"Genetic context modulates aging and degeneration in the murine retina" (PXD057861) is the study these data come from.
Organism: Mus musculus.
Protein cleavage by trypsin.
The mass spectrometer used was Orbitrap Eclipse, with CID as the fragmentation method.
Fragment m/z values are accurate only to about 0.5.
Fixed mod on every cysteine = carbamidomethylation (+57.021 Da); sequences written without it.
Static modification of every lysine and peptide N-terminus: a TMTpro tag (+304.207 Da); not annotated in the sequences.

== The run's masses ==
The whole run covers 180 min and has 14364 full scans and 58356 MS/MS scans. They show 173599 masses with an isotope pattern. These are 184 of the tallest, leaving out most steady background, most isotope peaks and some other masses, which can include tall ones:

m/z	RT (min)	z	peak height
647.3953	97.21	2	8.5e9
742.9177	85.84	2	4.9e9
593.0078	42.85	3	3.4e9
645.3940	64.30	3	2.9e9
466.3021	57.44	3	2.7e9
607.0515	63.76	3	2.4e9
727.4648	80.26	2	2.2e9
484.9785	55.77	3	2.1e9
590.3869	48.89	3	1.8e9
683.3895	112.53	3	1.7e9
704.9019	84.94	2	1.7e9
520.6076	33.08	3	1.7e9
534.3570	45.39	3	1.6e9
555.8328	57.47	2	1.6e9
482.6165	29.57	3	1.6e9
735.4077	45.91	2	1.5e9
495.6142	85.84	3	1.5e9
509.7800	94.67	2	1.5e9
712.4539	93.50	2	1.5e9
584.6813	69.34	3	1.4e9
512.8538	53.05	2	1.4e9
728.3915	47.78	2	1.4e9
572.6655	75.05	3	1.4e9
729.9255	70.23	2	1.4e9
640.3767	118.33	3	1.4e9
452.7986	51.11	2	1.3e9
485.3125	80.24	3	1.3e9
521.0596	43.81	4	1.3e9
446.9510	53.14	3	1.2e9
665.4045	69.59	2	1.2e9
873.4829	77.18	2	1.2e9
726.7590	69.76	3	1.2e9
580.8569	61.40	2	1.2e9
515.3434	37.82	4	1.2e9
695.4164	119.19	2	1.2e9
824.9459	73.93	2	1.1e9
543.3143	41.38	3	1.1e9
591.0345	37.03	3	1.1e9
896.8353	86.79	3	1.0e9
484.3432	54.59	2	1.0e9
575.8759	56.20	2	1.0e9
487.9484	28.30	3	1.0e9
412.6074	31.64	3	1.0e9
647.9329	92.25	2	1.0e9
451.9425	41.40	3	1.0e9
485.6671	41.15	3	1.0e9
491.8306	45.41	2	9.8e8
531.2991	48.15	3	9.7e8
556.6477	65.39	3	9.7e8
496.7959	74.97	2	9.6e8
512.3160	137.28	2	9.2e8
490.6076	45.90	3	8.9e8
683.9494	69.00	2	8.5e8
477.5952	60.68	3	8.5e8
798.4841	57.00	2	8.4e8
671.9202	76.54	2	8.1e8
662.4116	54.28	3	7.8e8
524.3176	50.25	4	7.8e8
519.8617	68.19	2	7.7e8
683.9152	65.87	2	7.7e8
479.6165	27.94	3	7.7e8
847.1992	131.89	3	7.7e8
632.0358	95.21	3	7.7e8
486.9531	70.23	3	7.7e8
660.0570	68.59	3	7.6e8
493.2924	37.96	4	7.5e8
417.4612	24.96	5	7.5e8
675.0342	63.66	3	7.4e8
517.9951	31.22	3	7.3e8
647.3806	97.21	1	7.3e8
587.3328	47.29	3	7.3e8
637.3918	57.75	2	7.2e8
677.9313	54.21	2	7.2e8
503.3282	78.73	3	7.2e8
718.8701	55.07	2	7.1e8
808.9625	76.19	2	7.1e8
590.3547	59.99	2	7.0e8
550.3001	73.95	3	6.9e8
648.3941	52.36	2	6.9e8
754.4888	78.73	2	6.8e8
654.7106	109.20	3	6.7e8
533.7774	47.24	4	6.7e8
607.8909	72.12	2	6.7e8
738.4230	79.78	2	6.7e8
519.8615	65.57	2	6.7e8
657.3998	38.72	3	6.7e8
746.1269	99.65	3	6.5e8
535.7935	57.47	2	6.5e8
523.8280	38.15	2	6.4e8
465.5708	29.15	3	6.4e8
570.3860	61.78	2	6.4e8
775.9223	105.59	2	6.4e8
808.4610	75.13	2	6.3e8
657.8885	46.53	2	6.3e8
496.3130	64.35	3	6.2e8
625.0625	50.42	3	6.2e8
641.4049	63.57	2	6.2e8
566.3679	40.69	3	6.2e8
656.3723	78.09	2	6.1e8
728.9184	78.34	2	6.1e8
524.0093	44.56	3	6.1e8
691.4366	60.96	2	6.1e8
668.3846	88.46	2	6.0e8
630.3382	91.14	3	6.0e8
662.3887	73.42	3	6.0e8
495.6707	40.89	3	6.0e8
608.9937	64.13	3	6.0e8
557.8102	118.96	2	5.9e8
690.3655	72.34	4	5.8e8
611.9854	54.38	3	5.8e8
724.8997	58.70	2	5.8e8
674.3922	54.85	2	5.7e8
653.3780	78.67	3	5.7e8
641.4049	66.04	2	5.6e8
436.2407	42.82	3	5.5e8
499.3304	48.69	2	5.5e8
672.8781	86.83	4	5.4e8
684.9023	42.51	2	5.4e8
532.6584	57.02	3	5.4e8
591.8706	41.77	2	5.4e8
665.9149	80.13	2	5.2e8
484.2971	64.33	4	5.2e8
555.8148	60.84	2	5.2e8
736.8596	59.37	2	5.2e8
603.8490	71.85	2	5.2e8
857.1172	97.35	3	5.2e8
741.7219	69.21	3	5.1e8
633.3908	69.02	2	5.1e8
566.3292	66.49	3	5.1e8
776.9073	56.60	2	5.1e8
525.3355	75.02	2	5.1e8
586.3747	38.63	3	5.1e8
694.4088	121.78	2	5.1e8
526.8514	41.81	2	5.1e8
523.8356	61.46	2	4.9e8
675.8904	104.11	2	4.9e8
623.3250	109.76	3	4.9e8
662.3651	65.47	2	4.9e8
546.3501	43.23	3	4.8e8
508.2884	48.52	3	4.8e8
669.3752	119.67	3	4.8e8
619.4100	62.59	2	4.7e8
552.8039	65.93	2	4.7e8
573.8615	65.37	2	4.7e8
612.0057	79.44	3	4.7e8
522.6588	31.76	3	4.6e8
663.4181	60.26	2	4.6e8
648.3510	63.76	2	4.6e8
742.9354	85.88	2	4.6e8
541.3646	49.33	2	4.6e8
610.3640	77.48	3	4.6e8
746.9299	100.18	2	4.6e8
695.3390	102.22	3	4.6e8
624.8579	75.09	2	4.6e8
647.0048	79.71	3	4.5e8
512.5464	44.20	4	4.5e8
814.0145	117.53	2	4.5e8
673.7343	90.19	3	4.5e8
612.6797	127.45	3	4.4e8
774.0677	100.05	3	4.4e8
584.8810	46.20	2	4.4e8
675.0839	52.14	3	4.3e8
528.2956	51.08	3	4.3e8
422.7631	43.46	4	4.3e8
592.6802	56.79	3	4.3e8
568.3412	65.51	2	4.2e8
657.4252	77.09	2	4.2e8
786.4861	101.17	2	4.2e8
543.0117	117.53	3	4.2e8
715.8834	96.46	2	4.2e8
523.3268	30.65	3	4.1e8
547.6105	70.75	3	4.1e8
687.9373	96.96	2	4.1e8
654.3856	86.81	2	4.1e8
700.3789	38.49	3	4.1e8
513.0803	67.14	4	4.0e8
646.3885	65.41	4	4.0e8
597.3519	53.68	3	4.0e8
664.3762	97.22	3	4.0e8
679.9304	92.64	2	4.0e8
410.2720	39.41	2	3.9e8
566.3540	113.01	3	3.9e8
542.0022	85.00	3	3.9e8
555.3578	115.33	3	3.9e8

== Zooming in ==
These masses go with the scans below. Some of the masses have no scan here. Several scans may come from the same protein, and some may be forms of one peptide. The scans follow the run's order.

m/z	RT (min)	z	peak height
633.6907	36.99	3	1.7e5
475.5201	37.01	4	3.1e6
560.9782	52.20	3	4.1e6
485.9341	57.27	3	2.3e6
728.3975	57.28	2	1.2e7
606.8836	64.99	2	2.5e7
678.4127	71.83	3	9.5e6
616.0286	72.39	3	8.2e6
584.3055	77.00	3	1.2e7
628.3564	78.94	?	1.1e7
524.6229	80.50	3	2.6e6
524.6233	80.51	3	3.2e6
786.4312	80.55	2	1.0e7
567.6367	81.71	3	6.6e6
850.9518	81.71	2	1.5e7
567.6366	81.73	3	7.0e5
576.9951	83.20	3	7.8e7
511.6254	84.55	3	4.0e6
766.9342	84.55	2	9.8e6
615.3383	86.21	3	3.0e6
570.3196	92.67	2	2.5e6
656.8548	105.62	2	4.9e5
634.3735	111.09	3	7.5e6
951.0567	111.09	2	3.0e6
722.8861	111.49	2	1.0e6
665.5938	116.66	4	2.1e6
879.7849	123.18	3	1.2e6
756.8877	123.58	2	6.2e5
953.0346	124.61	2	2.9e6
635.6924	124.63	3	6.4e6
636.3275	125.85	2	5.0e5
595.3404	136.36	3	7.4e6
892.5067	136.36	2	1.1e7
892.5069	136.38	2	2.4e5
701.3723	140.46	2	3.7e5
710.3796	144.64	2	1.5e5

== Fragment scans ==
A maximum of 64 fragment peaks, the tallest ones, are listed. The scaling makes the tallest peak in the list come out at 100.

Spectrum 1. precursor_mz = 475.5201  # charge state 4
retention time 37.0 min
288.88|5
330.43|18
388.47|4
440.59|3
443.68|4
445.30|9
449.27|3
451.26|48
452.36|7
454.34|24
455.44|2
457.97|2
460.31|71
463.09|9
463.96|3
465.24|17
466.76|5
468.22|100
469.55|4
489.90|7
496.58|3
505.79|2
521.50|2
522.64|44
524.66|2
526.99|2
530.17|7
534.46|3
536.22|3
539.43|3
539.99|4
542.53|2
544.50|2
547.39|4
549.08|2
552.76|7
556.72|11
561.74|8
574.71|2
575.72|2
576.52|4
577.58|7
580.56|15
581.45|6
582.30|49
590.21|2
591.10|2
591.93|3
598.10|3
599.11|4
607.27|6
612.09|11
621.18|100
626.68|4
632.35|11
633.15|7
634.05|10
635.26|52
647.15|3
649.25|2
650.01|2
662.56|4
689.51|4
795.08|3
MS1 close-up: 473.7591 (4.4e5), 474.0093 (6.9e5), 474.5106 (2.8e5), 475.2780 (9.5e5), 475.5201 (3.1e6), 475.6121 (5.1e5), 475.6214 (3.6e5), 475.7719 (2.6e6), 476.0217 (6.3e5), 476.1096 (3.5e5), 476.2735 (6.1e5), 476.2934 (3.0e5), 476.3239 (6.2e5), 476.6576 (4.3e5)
Fragment annotation: 451.26 y1 +K, 522.64 y2 +A, 330.43 y3²⁺ +H, 445.30 y5²⁺ +TE, 556.72 b7²⁺, 621.18 b8²⁺ +E, 460.31 b9³⁺ +H, 612.09 b8-H2O²⁺, 452.36 y1 13C
Match: RDAVTYTEHAK, probability 0.98
From: Histone H4 (H4c1, P62806)

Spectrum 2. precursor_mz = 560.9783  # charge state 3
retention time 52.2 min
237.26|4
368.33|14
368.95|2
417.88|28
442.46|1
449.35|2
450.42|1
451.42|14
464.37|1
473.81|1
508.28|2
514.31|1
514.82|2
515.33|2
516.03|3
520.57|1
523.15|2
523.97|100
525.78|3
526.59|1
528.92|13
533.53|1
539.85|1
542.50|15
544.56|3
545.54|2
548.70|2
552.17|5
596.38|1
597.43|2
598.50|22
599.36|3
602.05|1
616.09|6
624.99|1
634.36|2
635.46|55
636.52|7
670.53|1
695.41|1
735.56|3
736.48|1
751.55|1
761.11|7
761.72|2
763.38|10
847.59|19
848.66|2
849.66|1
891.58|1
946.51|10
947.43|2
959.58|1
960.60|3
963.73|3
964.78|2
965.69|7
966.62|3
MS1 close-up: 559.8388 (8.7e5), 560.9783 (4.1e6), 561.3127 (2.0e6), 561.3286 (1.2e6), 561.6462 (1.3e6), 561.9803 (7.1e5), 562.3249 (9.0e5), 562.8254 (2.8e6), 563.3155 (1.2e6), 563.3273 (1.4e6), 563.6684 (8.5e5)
Fragment annotation: 451.42 y1 +K, 598.50 y2 +F, 735.56 y3 +H, 368.33 y3²⁺, 417.88 y4²⁺ +V, 523.97 y6²⁺ +PD, 635.46 b3 +SQD, 847.59 b5 +PD, 946.51 b6 +V, 542.50 b7²⁺ +H, 616.09 b8²⁺ +F, 599.36 y2 13C, 736.48 y3 13C, 848.66 b5 13C, 947.43 b6 13C
Match: SQDPDVHFK, probability 0.99
From: Clathrin heavy chain 1 (Cltc, Q68FD5)

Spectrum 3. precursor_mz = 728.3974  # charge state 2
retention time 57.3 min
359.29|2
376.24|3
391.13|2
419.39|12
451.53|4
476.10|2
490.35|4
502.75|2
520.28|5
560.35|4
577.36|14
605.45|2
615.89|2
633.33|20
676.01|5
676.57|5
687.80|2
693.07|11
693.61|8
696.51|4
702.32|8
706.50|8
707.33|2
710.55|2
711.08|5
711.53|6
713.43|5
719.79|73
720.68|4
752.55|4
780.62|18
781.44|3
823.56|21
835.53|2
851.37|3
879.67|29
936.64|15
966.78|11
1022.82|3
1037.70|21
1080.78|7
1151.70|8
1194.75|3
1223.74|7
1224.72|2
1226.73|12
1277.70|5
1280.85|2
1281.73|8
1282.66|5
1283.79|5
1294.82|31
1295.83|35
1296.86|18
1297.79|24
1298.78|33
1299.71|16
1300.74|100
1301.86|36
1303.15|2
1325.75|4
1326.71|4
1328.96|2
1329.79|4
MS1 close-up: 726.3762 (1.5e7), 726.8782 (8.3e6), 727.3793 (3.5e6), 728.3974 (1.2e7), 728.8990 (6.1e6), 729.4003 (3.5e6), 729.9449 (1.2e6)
Fragment annotation: 376.24 y3 +NSR, 490.35 y4 +N, 577.36 y5 +S, 676.57 y6 +V, 823.56 y7 +F, 936.64 y8 +L, 1037.70 y9 +T, 419.39 b1 +N, 633.33 b3 +TL, 780.62 b4 +F, 879.67 b5 +V, 966.78 b6 +S, 1080.78 b7 +N, 1194.75 b8 +N, 1281.73 b9 +S, 359.29 y3-NH3, 560.35 y5-NH3, 605.45 a3, 752.55 a4, 719.79 prec-H2O²⁺, 781.44 b4 13C, 1282.66 b9 13C
Match: NTLFVSNNSR, probability 0.99
From: Chronophin (Pdxp, P60487)

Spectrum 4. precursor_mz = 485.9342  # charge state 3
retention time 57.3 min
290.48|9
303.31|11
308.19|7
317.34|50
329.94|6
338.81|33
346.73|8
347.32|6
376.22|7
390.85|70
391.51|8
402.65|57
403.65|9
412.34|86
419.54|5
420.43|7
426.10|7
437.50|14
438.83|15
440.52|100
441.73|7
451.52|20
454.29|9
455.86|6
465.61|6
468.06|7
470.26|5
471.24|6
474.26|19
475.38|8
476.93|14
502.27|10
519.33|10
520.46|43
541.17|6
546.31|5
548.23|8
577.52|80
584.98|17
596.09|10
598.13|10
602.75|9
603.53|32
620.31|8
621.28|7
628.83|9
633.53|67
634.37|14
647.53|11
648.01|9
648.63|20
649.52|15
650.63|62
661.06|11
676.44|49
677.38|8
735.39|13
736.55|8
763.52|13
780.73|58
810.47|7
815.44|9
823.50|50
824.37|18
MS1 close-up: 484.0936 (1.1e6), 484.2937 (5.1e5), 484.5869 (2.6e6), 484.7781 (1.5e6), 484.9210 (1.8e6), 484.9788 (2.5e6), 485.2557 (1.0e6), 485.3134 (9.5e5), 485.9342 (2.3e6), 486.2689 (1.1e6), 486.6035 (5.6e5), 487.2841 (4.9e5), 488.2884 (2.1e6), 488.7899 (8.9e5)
Same neutral mass as scan 3, in a different charge state and at about the same time. Shared peaks include scan 3's b3, b4, y3, y5, y6 and y7.
Fragment annotation: 376.22 y3 +NSR, 577.52 y5 +SN, 676.44 y6 +V, 338.81 y6²⁺, 823.50 y7 +F, 412.34 y7²⁺, 519.33 y9²⁺ +TL, 520.46 b2 +NT, 633.53 b3 +L, 780.73 b4 +F, 440.52 b5²⁺ +V, 541.17 b7²⁺ +SN, 598.13 b8²⁺ +N, 763.52 b4-NH3, 634.37 b3 13C, 677.38 y6 13C, 824.37 y7 13C
Match: NTLFVSNNSR, probability 0.99
From: Chronophin (Pdxp, P60487)

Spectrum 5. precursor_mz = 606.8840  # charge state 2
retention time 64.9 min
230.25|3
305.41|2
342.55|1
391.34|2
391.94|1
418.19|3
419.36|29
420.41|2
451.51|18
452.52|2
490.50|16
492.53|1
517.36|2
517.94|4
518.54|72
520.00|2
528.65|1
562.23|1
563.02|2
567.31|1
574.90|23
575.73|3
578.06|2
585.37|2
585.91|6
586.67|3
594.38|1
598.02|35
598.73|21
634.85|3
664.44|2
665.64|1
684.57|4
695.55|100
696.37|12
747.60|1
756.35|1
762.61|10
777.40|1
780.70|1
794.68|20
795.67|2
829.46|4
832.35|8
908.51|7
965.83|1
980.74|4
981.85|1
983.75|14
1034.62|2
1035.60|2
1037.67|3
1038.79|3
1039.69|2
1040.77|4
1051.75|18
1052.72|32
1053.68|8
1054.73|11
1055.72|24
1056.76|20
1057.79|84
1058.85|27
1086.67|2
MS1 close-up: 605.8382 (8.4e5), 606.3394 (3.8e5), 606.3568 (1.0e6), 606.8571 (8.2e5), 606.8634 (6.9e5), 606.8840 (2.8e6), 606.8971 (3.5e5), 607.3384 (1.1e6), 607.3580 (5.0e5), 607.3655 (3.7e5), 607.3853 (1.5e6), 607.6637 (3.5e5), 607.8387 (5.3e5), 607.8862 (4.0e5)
Fragment annotation: no assignments
Match: unassigned

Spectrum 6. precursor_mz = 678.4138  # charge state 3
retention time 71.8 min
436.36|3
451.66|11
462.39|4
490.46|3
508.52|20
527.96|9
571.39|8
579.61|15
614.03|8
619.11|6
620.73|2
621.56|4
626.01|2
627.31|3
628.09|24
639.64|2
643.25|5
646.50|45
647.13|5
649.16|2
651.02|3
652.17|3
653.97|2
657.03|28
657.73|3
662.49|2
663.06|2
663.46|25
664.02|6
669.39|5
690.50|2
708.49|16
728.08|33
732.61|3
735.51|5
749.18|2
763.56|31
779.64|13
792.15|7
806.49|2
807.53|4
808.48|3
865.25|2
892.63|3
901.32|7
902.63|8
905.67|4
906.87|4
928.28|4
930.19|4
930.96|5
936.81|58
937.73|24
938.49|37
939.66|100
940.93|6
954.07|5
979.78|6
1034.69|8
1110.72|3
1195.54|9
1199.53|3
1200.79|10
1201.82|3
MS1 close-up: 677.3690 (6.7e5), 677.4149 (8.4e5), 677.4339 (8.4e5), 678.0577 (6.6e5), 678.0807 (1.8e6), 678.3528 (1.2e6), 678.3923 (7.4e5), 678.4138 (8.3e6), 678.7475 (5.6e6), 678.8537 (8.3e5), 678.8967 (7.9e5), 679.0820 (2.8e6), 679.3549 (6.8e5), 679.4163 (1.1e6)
Fragment annotation: 451.66 y1 +K, 508.52 y2 +G, 579.61 y3 +A, 708.49 y4 +E, 779.64 y5 +A, 892.63 y6 +L, 979.78 y7 +S, 1110.72 y8 +M, 649.16 y10²⁺ +SV, 527.96 b4²⁺, 571.39 b5²⁺ +S, 628.09 b6²⁺ +L, 663.46 b7²⁺ +A, 728.08 b8²⁺ +E, 763.56 b9²⁺ +A, 792.15 b10²⁺ +G
Match: KSVMSLAEAGK, probability 0.99
From: Calretinin (Calb2, Q08331)

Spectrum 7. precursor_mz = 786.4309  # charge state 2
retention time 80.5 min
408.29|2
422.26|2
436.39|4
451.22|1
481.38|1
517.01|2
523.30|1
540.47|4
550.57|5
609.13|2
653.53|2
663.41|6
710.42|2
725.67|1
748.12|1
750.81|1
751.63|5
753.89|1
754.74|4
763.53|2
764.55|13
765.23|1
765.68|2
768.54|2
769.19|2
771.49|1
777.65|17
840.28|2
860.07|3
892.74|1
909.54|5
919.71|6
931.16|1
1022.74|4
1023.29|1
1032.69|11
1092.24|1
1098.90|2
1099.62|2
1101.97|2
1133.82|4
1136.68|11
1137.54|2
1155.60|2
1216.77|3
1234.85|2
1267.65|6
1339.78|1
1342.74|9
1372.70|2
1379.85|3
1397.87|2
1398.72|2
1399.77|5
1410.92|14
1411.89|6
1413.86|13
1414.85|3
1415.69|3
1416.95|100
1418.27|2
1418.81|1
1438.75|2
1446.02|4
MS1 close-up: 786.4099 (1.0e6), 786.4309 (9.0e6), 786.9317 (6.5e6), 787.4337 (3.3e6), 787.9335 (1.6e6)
Fragment annotation: 540.47 y4, 909.54 y7 +QQL, 1022.74 y8 +I, 1136.68 y9 +N, 436.39 b1 +M, 550.57 b2 +N, 663.41 b3 +I, 919.71 b5 +QQ, 1032.69 b6 +L, 1133.82 b7 +T, 1234.85 b8 +T, 764.55 y6-NH3, 1216.77 b8-H2O, 1379.85 b9-H2O, 408.29 a1, 777.65 prec-H2O²⁺, 1137.54 y9 13C
Match: MNIQQLTTYR, probability 0.99
From: Calretinin (Calb2, Q08331)

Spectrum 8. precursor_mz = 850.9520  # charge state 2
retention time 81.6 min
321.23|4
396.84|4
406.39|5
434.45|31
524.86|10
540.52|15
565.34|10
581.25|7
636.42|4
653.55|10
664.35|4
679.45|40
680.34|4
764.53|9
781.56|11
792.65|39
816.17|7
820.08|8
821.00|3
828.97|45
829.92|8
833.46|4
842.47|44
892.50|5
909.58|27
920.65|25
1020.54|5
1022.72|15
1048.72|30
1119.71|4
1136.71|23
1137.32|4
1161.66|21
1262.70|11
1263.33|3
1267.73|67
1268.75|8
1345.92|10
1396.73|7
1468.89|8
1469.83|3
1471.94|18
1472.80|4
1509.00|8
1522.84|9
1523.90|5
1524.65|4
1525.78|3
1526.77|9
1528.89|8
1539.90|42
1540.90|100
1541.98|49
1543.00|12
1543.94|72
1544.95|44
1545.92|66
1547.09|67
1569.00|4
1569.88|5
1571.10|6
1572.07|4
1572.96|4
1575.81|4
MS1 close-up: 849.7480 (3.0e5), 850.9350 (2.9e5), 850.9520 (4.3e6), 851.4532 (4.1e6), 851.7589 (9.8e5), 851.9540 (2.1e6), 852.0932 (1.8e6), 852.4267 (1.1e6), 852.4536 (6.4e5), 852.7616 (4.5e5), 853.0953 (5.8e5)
Compared with scan 7, this peptide measures about 129.04 Da heavier. Recurring here: that scan's y4, y7, y8 and y9. Shifted by that mass: that scan's b1 to 565.34 (b2 here), b2 to 679.45 (b3 here), b3 to 792.65 (b4 here), b5 to 1048.72 (b6 here), b6 to 1161.66 (b7 here).
Fragment annotation: 540.52 y4, 653.55 y5 +L, 781.56 y6 +Q, 909.58 y7 +Q, 1022.72 y8 +I, 1136.71 y9 +N, 1267.73 y10 +M, 434.45 b1 +E, 565.34 b2 +M, 679.45 b3 +N, 792.65 b4 +I, 920.65 b5 +Q, 1048.72 b6 +Q, 1161.66 b7 +L, 1262.70 b8 +T, 1526.77 b10 +TY, 321.23 y2-NH3, 636.42 y5-NH3, 1119.71 y9-NH3, 1345.92 b9-H2O, 1509.00 b10-H2O, 406.39 a1, 764.53 a4 or y6-NH3, 680.34 b3 13C, 1268.75 y10 13C
Match: EMNIQQLTTYR, probability 0.99
From: Calretinin (Calb2, Q08331)

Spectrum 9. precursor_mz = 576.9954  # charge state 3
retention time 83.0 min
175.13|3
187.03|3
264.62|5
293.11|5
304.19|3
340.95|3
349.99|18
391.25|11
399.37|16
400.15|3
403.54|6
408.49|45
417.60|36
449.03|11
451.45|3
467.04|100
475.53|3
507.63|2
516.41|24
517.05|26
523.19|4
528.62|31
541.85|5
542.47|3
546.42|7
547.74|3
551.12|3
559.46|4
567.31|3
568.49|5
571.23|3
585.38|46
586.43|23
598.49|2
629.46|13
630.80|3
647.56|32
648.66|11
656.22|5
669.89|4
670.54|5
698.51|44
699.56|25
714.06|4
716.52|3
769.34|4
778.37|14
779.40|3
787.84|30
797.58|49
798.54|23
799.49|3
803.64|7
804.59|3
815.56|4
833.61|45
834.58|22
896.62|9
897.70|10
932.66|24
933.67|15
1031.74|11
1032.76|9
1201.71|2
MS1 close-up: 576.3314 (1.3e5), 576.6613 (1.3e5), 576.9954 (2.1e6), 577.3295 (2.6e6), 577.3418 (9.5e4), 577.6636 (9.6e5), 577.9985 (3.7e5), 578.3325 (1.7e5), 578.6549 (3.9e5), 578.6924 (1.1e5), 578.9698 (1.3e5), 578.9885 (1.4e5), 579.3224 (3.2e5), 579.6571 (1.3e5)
Fragment annotation: 175.13 y1 +R, 304.19 y2 +E, 391.25 y3 +S, 585.38 y5 +GH, 698.51 y6 +L, 349.99 y6²⁺, 797.58 y7 +V, 399.37 y7²⁺, 896.62 y8 +V, 449.03 y8²⁺, 541.85 y9²⁺ +W, 475.53 b2 +LG, 546.42 b3 +A, 647.56 b4 +T, 833.61 b5 +W, 417.60 b5²⁺, 932.66 b6 +V, 467.04 b6²⁺, 1031.74 b7 +V, 516.41 b7²⁺, 1201.71 b9 +LG, 778.37 b12²⁺ +HSE, 567.31 y5-H2O, 629.46 b4-H2O, 815.56 b5-H2O, 586.43 y5 13C, 648.66 b4 13C, 699.56 y6 13C, 798.54 y7 13C, 834.58 b5 13C, 933.67 b6 13C, 1032.76 b7 13C
Match: LGATWVVLGHSER, probability 0.99
From: Triosephosphate isomerase (Tpi1, P17751)

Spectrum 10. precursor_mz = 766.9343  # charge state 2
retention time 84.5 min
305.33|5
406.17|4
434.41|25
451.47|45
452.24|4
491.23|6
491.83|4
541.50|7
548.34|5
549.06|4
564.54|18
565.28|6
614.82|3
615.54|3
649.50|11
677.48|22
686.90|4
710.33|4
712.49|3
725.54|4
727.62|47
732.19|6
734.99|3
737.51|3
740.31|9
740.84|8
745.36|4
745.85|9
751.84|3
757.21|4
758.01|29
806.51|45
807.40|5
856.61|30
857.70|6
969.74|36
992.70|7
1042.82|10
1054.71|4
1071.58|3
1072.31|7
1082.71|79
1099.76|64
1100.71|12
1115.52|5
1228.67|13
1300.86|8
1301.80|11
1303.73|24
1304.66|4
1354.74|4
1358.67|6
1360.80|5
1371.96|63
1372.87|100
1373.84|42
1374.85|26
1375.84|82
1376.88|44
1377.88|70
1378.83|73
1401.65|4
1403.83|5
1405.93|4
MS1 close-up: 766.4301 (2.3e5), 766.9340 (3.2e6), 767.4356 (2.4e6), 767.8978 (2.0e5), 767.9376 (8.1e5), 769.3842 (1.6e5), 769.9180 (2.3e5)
Fragment annotation: 451.47 y1 +K, 564.54 y2 +L, 727.62 y3 +Y, 856.61 y4 +E, 1042.82 y5 +W, 1099.76 y6 +G, 434.41 b1 +E, 677.48 b3 +GW, 806.51 b4 +E, 969.74 b5 +Y, 1082.71 b6 +L, 649.50 a3, 1054.71 a6, 758.01 prec-H2O²⁺, 807.40 b4 13C, 857.70 y4 13C, 1100.71 y6 13C
Match: EGWEYLK, probability 0.99
From: MICOS complex subunit MIC13 (Micos13, Q8R404)

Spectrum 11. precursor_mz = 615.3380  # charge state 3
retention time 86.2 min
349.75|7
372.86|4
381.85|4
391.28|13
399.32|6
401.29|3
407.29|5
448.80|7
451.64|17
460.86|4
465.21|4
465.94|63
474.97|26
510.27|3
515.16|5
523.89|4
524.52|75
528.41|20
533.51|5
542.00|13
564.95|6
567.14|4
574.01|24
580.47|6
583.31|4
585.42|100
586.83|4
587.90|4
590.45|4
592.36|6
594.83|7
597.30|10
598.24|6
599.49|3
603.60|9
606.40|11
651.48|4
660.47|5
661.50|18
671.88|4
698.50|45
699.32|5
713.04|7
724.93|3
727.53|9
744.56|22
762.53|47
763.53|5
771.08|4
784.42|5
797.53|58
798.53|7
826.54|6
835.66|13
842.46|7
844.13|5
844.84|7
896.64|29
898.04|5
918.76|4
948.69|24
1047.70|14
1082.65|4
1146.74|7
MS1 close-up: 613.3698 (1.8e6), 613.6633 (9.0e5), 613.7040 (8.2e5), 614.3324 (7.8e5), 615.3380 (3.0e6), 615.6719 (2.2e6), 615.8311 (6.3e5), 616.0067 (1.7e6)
Relative to scan 9, this peptide measures about 115.03 Da heavier. Recurring here: scan 9's y3, y5, y6, y6²⁺, y7, y7²⁺, y8 and y9²⁺. Shifted by that mass, divided by the ion's charge: that scan's b2 to 590.45 (b3 here), b3 to 661.50 (b4 here), b4 to 762.53 (b5 here), b5 to 948.69 (b6 here), b5²⁺ to 474.97 (b6²⁺ here).
Fragment annotation: 391.28 y3 +SER, 528.41 y4 +H, 585.42 y5 +G, 698.50 y6 +L, 349.75 y6²⁺, 797.53 y7 +V, 399.32 y7²⁺, 896.64 y8 +V, 1082.65 y9 +W, 542.00 y9²⁺, 713.04 y13²⁺, 533.51 b2 +DL, 590.45 b3 +G, 661.50 b4 +A, 762.53 b5 +T, 948.69 b6 +W, 474.97 b6²⁺, 1047.70 b7 +V, 524.52 b7²⁺, 1146.74 b8 +V, 574.01 b8²⁺, 727.53 b11²⁺ +LGH, 771.08 b12²⁺ +S, 835.66 b13²⁺ +E, 744.56 b5-H2O, 699.32 y6 13C, 763.53 b5 13C, 798.53 y7 13C
Match: DLGATWVVLGHSER, probability 0.99
From: Triosephosphate isomerase (Tpi1, P17751)

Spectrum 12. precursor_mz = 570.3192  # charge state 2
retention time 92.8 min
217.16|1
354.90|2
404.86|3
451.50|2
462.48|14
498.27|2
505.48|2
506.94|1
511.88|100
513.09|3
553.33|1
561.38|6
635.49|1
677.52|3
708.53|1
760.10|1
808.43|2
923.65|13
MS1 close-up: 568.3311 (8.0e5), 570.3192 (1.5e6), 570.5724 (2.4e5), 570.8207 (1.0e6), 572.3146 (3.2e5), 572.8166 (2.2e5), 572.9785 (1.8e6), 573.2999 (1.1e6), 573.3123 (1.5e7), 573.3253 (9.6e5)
Fragment annotation: 505.48 b2 +TV, 677.52 b4 +TA, 923.65 b6 +MD, 561.38 prec-H2O²⁺
Match: TVTAMDVV, probability 0.90
From: Histone H4 (H4c1, P62806)

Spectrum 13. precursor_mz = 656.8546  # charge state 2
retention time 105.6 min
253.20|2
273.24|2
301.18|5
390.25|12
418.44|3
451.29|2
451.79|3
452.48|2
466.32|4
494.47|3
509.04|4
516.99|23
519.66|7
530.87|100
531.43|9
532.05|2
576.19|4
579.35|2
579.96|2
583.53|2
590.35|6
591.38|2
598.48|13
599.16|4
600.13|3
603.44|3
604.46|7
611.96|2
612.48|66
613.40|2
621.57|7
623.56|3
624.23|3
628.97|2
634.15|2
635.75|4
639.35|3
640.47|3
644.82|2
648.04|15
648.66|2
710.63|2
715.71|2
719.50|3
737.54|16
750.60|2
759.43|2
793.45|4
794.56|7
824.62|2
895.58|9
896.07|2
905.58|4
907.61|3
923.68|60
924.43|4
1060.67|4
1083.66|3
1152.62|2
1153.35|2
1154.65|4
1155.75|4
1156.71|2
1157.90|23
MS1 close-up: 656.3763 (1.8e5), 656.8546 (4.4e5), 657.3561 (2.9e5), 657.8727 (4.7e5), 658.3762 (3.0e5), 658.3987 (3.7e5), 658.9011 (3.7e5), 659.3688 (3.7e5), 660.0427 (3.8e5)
Fragment annotation: 253.20 y2 +YA, 390.25 y3 +H, 895.58 y7, 418.44 b1 +L, 737.54 b4 +ATF, 923.68 b5 +W, 1060.67 b6 +H, 530.87 b6²⁺, 612.48 b7²⁺ +Y, 719.50 b4-H2O, 905.58 b5-H2O, 648.04 prec-H2O²⁺
Match: LATFWHYA, probability 0.99
From: ATP synthase F(0) complex subunit g, mitochondrial (Atp5mg, Q9CPQ8)

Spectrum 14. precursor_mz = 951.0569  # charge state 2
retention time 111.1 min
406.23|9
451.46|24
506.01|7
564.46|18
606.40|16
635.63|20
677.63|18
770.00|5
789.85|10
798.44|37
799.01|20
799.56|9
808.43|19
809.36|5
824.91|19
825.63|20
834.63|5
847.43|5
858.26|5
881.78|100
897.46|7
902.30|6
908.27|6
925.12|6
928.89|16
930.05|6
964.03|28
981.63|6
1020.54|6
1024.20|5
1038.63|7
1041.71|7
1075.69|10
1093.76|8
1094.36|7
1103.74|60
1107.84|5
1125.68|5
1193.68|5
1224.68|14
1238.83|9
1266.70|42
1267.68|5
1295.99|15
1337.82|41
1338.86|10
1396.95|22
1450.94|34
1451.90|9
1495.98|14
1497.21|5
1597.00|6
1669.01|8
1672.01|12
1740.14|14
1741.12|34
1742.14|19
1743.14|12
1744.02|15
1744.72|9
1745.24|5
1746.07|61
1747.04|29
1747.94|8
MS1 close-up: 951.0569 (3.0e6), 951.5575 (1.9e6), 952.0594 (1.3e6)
Fragment annotation: 451.46 y1 +K, 564.46 y2 +L, 635.63 y3 +A, 798.44 y4 +Y, 897.46 y5 +V, 1093.76 y7 +D(-18.01)V, 1224.68 y8 +M, 1295.99 y9 +A, 1396.95 y10 +T, 1495.98 y11 +V, 406.23 b1 +T, 606.40 b3 +VT, 677.63 b4 +A, 808.43 b5 +M, 1103.74 b8 +D(-18.01)VV, 1266.70 b9 +Y, 1337.82 b10 +A, 1450.94 b11 +L, 1238.83 a9, 1075.69 y7-H2O or a8, 809.36 b5 13C, 1267.68 b9 13C, 1338.86 b10 13C, 1451.90 b11 13C
Match: TVTAMD(-18.01)VVYALK, probability 0.90
From: Histone H4 (H4c1, P62806)

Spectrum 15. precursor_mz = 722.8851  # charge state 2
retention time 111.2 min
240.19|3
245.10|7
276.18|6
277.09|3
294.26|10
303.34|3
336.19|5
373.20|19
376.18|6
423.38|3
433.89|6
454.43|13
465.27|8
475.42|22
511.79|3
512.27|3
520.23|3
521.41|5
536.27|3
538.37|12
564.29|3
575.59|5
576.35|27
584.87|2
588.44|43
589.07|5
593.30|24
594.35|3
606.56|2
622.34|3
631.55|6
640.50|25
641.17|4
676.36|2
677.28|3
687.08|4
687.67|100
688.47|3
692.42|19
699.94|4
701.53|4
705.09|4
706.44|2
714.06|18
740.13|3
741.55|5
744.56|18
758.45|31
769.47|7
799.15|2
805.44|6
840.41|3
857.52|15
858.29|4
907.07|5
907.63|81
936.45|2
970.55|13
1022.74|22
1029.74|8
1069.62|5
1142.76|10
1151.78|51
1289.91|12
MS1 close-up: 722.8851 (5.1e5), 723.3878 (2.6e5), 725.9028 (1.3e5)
Fragment annotation: 294.26 y2 +QF, 423.38 y3 +E, 538.37 y4 +D, 701.53 y5 +Y, 758.45 y6 +G, 857.52 y7 +V, 970.55 y8 +L, 1069.62 y9 +V, 475.42 b2 +AV, 588.44 b3 +L, 687.67 b4 +V, 744.56 b5 +G, 907.63 b6 +Y, 1022.74 b7 +D, 1151.78 b8 +E, 276.18 y2-H2O, 520.23 y4-H2O, 521.41 y4-NH3, 840.41 y7-NH3, 714.06 prec-H2O²⁺, 688.47 b4 13C
Match: AVLVGYDEQF, probability 0.99
From: Chronophin (Pdxp, P60487)

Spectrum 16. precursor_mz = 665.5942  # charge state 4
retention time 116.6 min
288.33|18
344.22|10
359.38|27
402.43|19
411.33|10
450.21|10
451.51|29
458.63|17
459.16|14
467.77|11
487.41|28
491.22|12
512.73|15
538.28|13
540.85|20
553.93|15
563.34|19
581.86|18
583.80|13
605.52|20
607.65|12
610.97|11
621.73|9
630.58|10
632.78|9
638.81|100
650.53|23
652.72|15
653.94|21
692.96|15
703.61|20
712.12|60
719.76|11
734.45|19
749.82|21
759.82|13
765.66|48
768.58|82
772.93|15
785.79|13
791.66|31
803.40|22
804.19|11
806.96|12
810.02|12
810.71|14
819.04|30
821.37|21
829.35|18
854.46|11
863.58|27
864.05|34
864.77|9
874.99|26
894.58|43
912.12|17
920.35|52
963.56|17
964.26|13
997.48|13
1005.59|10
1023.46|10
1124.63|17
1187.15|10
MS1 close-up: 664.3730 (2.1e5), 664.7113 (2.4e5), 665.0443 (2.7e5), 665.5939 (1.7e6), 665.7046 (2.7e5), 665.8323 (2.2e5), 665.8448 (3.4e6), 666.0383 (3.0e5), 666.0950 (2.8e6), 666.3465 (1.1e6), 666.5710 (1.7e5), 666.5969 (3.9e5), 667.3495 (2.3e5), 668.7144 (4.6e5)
Fragment annotation: 288.33 y2 +LR, 359.38 y3 +A, 487.41 y4 +Q, 650.53 y5 +Y, 765.66 y6 +D, 894.58 y7 +E, 1023.46 y8 +E, 1124.63 y9 +T, 692.96 y11²⁺ +FI, 749.82 y12²⁺ +L, 863.58 y14²⁺ +NN, 920.35 y15²⁺ +L, 963.56 y16²⁺ +S, 605.52 b3 +SVN, 734.45 b4 +E, 712.12 b10²⁺, 768.58 b11²⁺ +I, 819.04 b12²⁺ +T, 810.02 b12-H2O²⁺, 1005.59 b15²⁺ or y8-H2O
Match: SVNESLNNLFITEEDYQALR, probability 0.99
From: Clathrin heavy chain 1 (Cltc, Q68FD5)

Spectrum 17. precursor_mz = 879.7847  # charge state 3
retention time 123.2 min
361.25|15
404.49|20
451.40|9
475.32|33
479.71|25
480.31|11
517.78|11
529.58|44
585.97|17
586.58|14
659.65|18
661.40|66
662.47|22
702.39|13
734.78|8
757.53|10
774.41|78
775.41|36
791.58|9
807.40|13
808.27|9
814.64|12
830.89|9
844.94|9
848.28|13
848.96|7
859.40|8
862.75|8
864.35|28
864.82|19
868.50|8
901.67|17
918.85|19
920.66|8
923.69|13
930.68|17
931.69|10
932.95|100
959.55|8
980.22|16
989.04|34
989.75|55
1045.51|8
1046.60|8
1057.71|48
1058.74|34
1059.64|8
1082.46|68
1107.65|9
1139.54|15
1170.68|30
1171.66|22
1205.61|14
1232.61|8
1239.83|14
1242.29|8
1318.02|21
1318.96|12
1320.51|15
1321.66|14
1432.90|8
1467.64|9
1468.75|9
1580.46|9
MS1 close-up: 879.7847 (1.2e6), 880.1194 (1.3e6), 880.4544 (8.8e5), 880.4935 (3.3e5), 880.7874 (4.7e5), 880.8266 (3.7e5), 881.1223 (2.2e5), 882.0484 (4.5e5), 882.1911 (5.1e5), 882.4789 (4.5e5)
Fragment annotation: 361.25 y3 +GER, 475.32 y4 +N, 661.40 y5 +W, 774.41 y6 +L, 1045.51 y9 +DGV, 1205.61 y10 +C, 1320.51 y11 +D, 1467.64 y12 +F, 734.78 y12²⁺, 404.49 b1 +V, 702.39 b4 +LGQ, 901.67 b6 +AQ, 1057.71 b8 +GV, 529.58 b8²⁺, 1170.68 b9 +L, 1318.02 b10 +F, 659.65 b10²⁺, 1432.90 b11 +D, 989.04 b16²⁺, 1082.46 b17²⁺ +W, 1139.54 b18²⁺ +N, 1232.61 b20²⁺ +GE, 757.53 y6-NH3, 959.55 y17-H2O²⁺, 923.69 b15-H2O²⁺, 980.22 b16-H2O²⁺, 930.68 y8 or a7, 932.95 y16²⁺ or b15²⁺, 662.47 y5 13C, 775.41 y6 13C, 1058.74 b8 13C, 1171.66 b9 13C, 1318.96 b10 13C, 1321.66 y11 13C, 1468.75 y12 13C
Match: VLGQAQGVLFDCDGVLWNGER, probability 0.99
From: Chronophin (Pdxp, P60487)

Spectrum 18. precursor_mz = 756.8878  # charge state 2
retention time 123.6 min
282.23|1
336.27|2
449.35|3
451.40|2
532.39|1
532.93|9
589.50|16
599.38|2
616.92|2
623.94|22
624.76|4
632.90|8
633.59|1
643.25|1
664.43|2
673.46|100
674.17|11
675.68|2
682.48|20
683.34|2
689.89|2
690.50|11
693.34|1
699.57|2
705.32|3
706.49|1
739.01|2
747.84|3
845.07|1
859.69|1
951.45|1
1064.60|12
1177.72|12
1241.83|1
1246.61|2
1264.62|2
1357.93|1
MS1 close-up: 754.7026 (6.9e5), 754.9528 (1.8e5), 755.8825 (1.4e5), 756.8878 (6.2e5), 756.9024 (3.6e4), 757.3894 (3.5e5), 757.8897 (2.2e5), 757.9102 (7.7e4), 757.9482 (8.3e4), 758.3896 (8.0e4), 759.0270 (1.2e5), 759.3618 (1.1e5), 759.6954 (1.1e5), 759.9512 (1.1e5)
Fragment annotation: 336.27 y3 +SVM, 449.35 y4 +I, 1064.60 b7, 1177.72 b8 +I, 1264.62 b9 +S, 1246.61 b9-H2O, 747.84 prec-H2O²⁺
Match: DSWNSGIISVM, probability 0.90
From: MICOS complex subunit MIC13 (Micos13, Q8R404)

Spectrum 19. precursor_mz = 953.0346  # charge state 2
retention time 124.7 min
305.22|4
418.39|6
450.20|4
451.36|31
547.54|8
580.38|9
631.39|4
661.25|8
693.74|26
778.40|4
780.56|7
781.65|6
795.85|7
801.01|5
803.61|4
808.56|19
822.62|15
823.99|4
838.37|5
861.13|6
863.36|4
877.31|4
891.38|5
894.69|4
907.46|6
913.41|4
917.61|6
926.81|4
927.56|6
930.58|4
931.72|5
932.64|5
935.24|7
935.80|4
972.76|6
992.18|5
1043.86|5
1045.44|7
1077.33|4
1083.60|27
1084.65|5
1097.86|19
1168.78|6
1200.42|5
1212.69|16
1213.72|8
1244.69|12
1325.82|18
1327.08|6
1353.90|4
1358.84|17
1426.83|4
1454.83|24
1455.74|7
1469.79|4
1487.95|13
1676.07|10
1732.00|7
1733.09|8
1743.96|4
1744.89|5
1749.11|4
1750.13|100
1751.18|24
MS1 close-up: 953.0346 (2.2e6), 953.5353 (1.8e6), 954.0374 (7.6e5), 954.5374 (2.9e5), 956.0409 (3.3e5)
Fragment annotation: 451.36 y1 +K, 580.38 y2 +E, 693.74 y3 +L, 822.62 y4 +E, 1097.86 y6 +FQ, 1244.69 y7 +F, 1358.84 y8 +N, 1487.95 y9 +E, 418.39 b1 +L, 547.54 b2 +E, 661.25 b3 +N, 808.56 b4 +F, 1083.60 b6 +FQ, 1212.69 b7 +E, 1325.82 b8 +L, 1454.83 b9 +E, 1469.79 y9-H2O, 780.56 a4, 927.56 a5, 1426.83 a9, 1084.65 b6 13C, 1213.72 b7 13C, 1455.74 b9 13C
Match: LENFFQELEK, probability 0.99
From: Calretinin (Calb2, Q08331)

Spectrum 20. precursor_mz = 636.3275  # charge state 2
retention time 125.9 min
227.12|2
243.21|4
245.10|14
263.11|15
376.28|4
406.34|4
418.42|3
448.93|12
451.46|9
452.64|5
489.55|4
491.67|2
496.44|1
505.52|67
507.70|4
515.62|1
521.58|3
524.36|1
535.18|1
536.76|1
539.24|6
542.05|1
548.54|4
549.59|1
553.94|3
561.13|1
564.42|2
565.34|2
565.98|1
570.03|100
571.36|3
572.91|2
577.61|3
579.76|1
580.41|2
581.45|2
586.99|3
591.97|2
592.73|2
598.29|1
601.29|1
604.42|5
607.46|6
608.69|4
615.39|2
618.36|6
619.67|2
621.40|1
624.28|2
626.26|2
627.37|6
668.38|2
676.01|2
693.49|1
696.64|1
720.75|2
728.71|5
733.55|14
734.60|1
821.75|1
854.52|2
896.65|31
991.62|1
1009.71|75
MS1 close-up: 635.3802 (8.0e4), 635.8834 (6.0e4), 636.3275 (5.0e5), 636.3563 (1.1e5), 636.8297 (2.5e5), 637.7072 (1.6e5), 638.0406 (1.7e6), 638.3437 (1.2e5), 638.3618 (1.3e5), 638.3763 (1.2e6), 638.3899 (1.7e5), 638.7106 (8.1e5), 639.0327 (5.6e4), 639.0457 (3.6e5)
Fragment annotation: 263.11 y2 +ED, 376.28 y3 +I, 539.24 y4 +Y, 668.38 y5 +E, 418.42 b1 +L, 604.42 b2 +W, 733.55 b3 +E, 896.65 b4 +Y, 1009.71 b5 +I, 245.10 y2-H2O, 627.37 prec-H2O²⁺, 734.60 b3 13C
Match: LWEYIED, probability 0.98
From: E3 ubiquitin-protein ligase ARIH1 (Arih1, Q9Z1K5)

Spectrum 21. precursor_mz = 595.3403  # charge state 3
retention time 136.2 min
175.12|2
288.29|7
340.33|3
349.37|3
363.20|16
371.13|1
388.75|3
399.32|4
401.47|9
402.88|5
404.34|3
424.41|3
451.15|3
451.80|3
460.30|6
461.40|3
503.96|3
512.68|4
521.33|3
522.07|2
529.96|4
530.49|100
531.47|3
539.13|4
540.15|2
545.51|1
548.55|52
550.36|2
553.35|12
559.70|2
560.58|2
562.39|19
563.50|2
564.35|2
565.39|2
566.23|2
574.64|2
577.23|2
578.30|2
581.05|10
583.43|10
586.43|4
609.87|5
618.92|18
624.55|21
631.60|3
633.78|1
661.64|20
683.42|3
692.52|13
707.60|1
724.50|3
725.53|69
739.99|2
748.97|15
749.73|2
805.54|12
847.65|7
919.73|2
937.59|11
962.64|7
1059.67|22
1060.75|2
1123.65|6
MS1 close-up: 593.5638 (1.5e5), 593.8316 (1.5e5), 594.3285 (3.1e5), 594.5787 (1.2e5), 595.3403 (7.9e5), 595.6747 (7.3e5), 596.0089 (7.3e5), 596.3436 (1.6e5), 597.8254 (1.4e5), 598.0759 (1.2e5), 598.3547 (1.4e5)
Fragment annotation: 175.12 y1 +R, 288.29 y2 +L, 401.47 y3 +L, 548.55 y4 +F, 661.64 y5 +I, 847.65 y6 +W, 424.41 y6²⁺, 962.64 y7 +D, 1059.67 y8 +P, 581.05 y9²⁺ +T, 404.34 b1 +V, 624.55 b3 +GY, 725.53 b4 +T, 937.59 b6 +PD, 1123.65 b7 +W, 562.39 b7²⁺, 618.92 b8²⁺ +I, 692.52 b9²⁺ +F, 748.97 b10²⁺ +L, 805.54 b11²⁺ +L, 553.35 b7-H2O²⁺, 530.49 y8²⁺ or y4-H2O, 1060.75 y8 13C
Match: VGYTPDWIFLLR, probability 0.99
From: Clathrin heavy chain 1 (Cltc, Q68FD5)

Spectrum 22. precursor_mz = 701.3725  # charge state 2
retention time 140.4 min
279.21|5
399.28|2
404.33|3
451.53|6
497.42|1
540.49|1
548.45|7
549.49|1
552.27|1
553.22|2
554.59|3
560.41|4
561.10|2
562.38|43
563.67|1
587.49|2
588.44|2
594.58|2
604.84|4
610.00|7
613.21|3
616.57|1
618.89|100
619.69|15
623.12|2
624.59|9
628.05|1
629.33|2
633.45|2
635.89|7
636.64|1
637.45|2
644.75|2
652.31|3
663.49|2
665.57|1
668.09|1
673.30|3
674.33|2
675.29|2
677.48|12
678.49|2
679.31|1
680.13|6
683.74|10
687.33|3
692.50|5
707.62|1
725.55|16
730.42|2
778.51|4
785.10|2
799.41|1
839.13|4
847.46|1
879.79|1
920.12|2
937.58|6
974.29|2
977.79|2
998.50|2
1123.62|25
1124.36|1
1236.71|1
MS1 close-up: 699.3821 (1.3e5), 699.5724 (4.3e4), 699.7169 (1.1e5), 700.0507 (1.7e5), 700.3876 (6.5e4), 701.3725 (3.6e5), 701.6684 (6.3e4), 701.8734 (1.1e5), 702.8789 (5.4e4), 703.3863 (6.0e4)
Compared with scan 21, the neutral mass is about 382.27 Da lighter. The peaks in common include scan 21's b1, b3, b4, b6 and b7. Shifted by that mass: that scan's y5 to 279.21 (y2 here), y8 to 677.48 (y5 here).
Fragment annotation: 279.21 y2 +IF, 677.48 y5 +PDW, 778.51 y6 +T, 404.33 b1 +V, 624.59 b3 +GY, 725.55 b4 +T, 937.58 b6 +PD, 1123.62 b7 +W, 562.38 y4-H2O, 692.50 prec-H2O²⁺, 678.49 y5 13C
Match: VGYTPDWIF, probability 0.99
From: Clathrin heavy chain 1 (Cltc, Q68FD5)

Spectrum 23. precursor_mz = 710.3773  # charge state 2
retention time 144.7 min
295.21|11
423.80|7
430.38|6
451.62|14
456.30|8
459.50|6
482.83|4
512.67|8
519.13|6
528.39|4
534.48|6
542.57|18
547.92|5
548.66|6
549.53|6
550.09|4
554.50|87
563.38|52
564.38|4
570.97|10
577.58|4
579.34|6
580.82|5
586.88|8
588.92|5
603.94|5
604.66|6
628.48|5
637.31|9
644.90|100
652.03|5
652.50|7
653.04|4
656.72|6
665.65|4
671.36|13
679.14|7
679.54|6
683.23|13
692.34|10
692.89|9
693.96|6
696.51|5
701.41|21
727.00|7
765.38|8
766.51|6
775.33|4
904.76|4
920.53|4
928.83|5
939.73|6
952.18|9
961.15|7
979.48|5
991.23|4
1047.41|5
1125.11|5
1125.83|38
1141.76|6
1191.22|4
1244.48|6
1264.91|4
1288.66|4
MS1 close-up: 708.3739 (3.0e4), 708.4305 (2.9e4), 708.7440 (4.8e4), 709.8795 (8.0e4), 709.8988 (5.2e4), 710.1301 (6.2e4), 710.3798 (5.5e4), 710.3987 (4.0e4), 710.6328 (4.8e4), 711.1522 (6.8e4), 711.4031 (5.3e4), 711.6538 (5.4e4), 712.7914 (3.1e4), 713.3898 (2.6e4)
Fragment annotation: no assignments
Match: unidentified

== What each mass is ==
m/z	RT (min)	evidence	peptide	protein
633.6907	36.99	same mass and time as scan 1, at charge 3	RDAVTYTEHAK	H4c1
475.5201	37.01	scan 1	RDAVTYTEHAK	H4c1
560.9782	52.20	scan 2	SQDPDVHFK	Cltc
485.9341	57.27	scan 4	NTLFVSNNSR	Pdxp
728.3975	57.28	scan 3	NTLFVSNNSR	Pdxp
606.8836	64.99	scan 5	not assigned	-
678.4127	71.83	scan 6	KSVMSLAEAGK	Calb2
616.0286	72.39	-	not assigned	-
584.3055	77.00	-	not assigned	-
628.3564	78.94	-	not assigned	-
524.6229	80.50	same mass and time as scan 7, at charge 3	MNIQQLTTYR	Calb2
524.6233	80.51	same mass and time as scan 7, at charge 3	MNIQQLTTYR	Calb2
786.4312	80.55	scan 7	MNIQQLTTYR	Calb2
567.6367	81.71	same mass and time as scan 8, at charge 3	EMNIQQLTTYR	Calb2
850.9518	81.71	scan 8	EMNIQQLTTYR	Calb2
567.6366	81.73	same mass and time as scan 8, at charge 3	EMNIQQLTTYR	Calb2
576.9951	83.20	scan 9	LGATWVVLGHSER	Tpi1
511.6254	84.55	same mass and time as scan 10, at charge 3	EGWEYLK	Micos13
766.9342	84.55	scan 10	EGWEYLK	Micos13
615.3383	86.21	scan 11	DLGATWVVLGHSER	Tpi1
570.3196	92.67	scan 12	TVTAMDVV	H4c1
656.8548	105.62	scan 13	LATFWHYA	Atp5mg
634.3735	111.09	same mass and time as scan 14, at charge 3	TVTAMD(-18.01)VVYALK	H4c1
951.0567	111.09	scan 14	TVTAMD(-18.01)VVYALK	H4c1
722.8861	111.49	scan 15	AVLVGYDEQF	Pdxp
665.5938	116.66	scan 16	SVNESLNNLFITEEDYQALR	Cltc
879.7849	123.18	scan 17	VLGQAQGVLFDCDGVLWNGER	Pdxp
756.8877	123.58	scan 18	DSWNSGIISVM	Micos13
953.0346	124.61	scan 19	LENFFQELEK	Calb2
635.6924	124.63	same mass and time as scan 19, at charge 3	LENFFQELEK	Calb2
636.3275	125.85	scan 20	LWEYIED	Arih1
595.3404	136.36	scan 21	VGYTPDWIFLLR	Cltc
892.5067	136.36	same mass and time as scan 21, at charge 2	VGYTPDWIFLLR	Cltc
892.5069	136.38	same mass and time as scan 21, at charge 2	VGYTPDWIFLLR	Cltc
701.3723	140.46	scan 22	VGYTPDWIF	Cltc
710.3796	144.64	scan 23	not assigned	-

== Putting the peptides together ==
- Scans 1, 12 and 14: 3 peptides of Histone H4 (H4c1, P62806). These scans cover residues 68-78 and 81-92 of its 103 residues.
- Scans 2, 16, 21 and 22: 4 peptides of Clathrin heavy chain 1 (Cltc, Q68FD5). These scans cover residues 508-519, 722-730 and 1462-1481 of its 1675 residues.
- Scans 3, 4, 15 and 17: 3 peptides of Chronophin (Pdxp, P60487). These scans cover residues 15-35, 53-62 and 141-150 of its 292 residues.
- Scans 6, 7, 8 and 19: 4 peptides of Calretinin (Calb2, Q08331). These scans cover residues 41-50 and 234-255 of its 271 residues.
- Scans 9 and 11: 2 peptides of Triosephosphate isomerase (Tpi1, P17751). These scans cover residues 86-99 of its 249 residues.
- Scans 10 and 18: 2 peptides of MICOS complex subunit MIC13 (Micos13, Q8R404). These scans cover residues 83-93 and 109-115 of its 119 residues.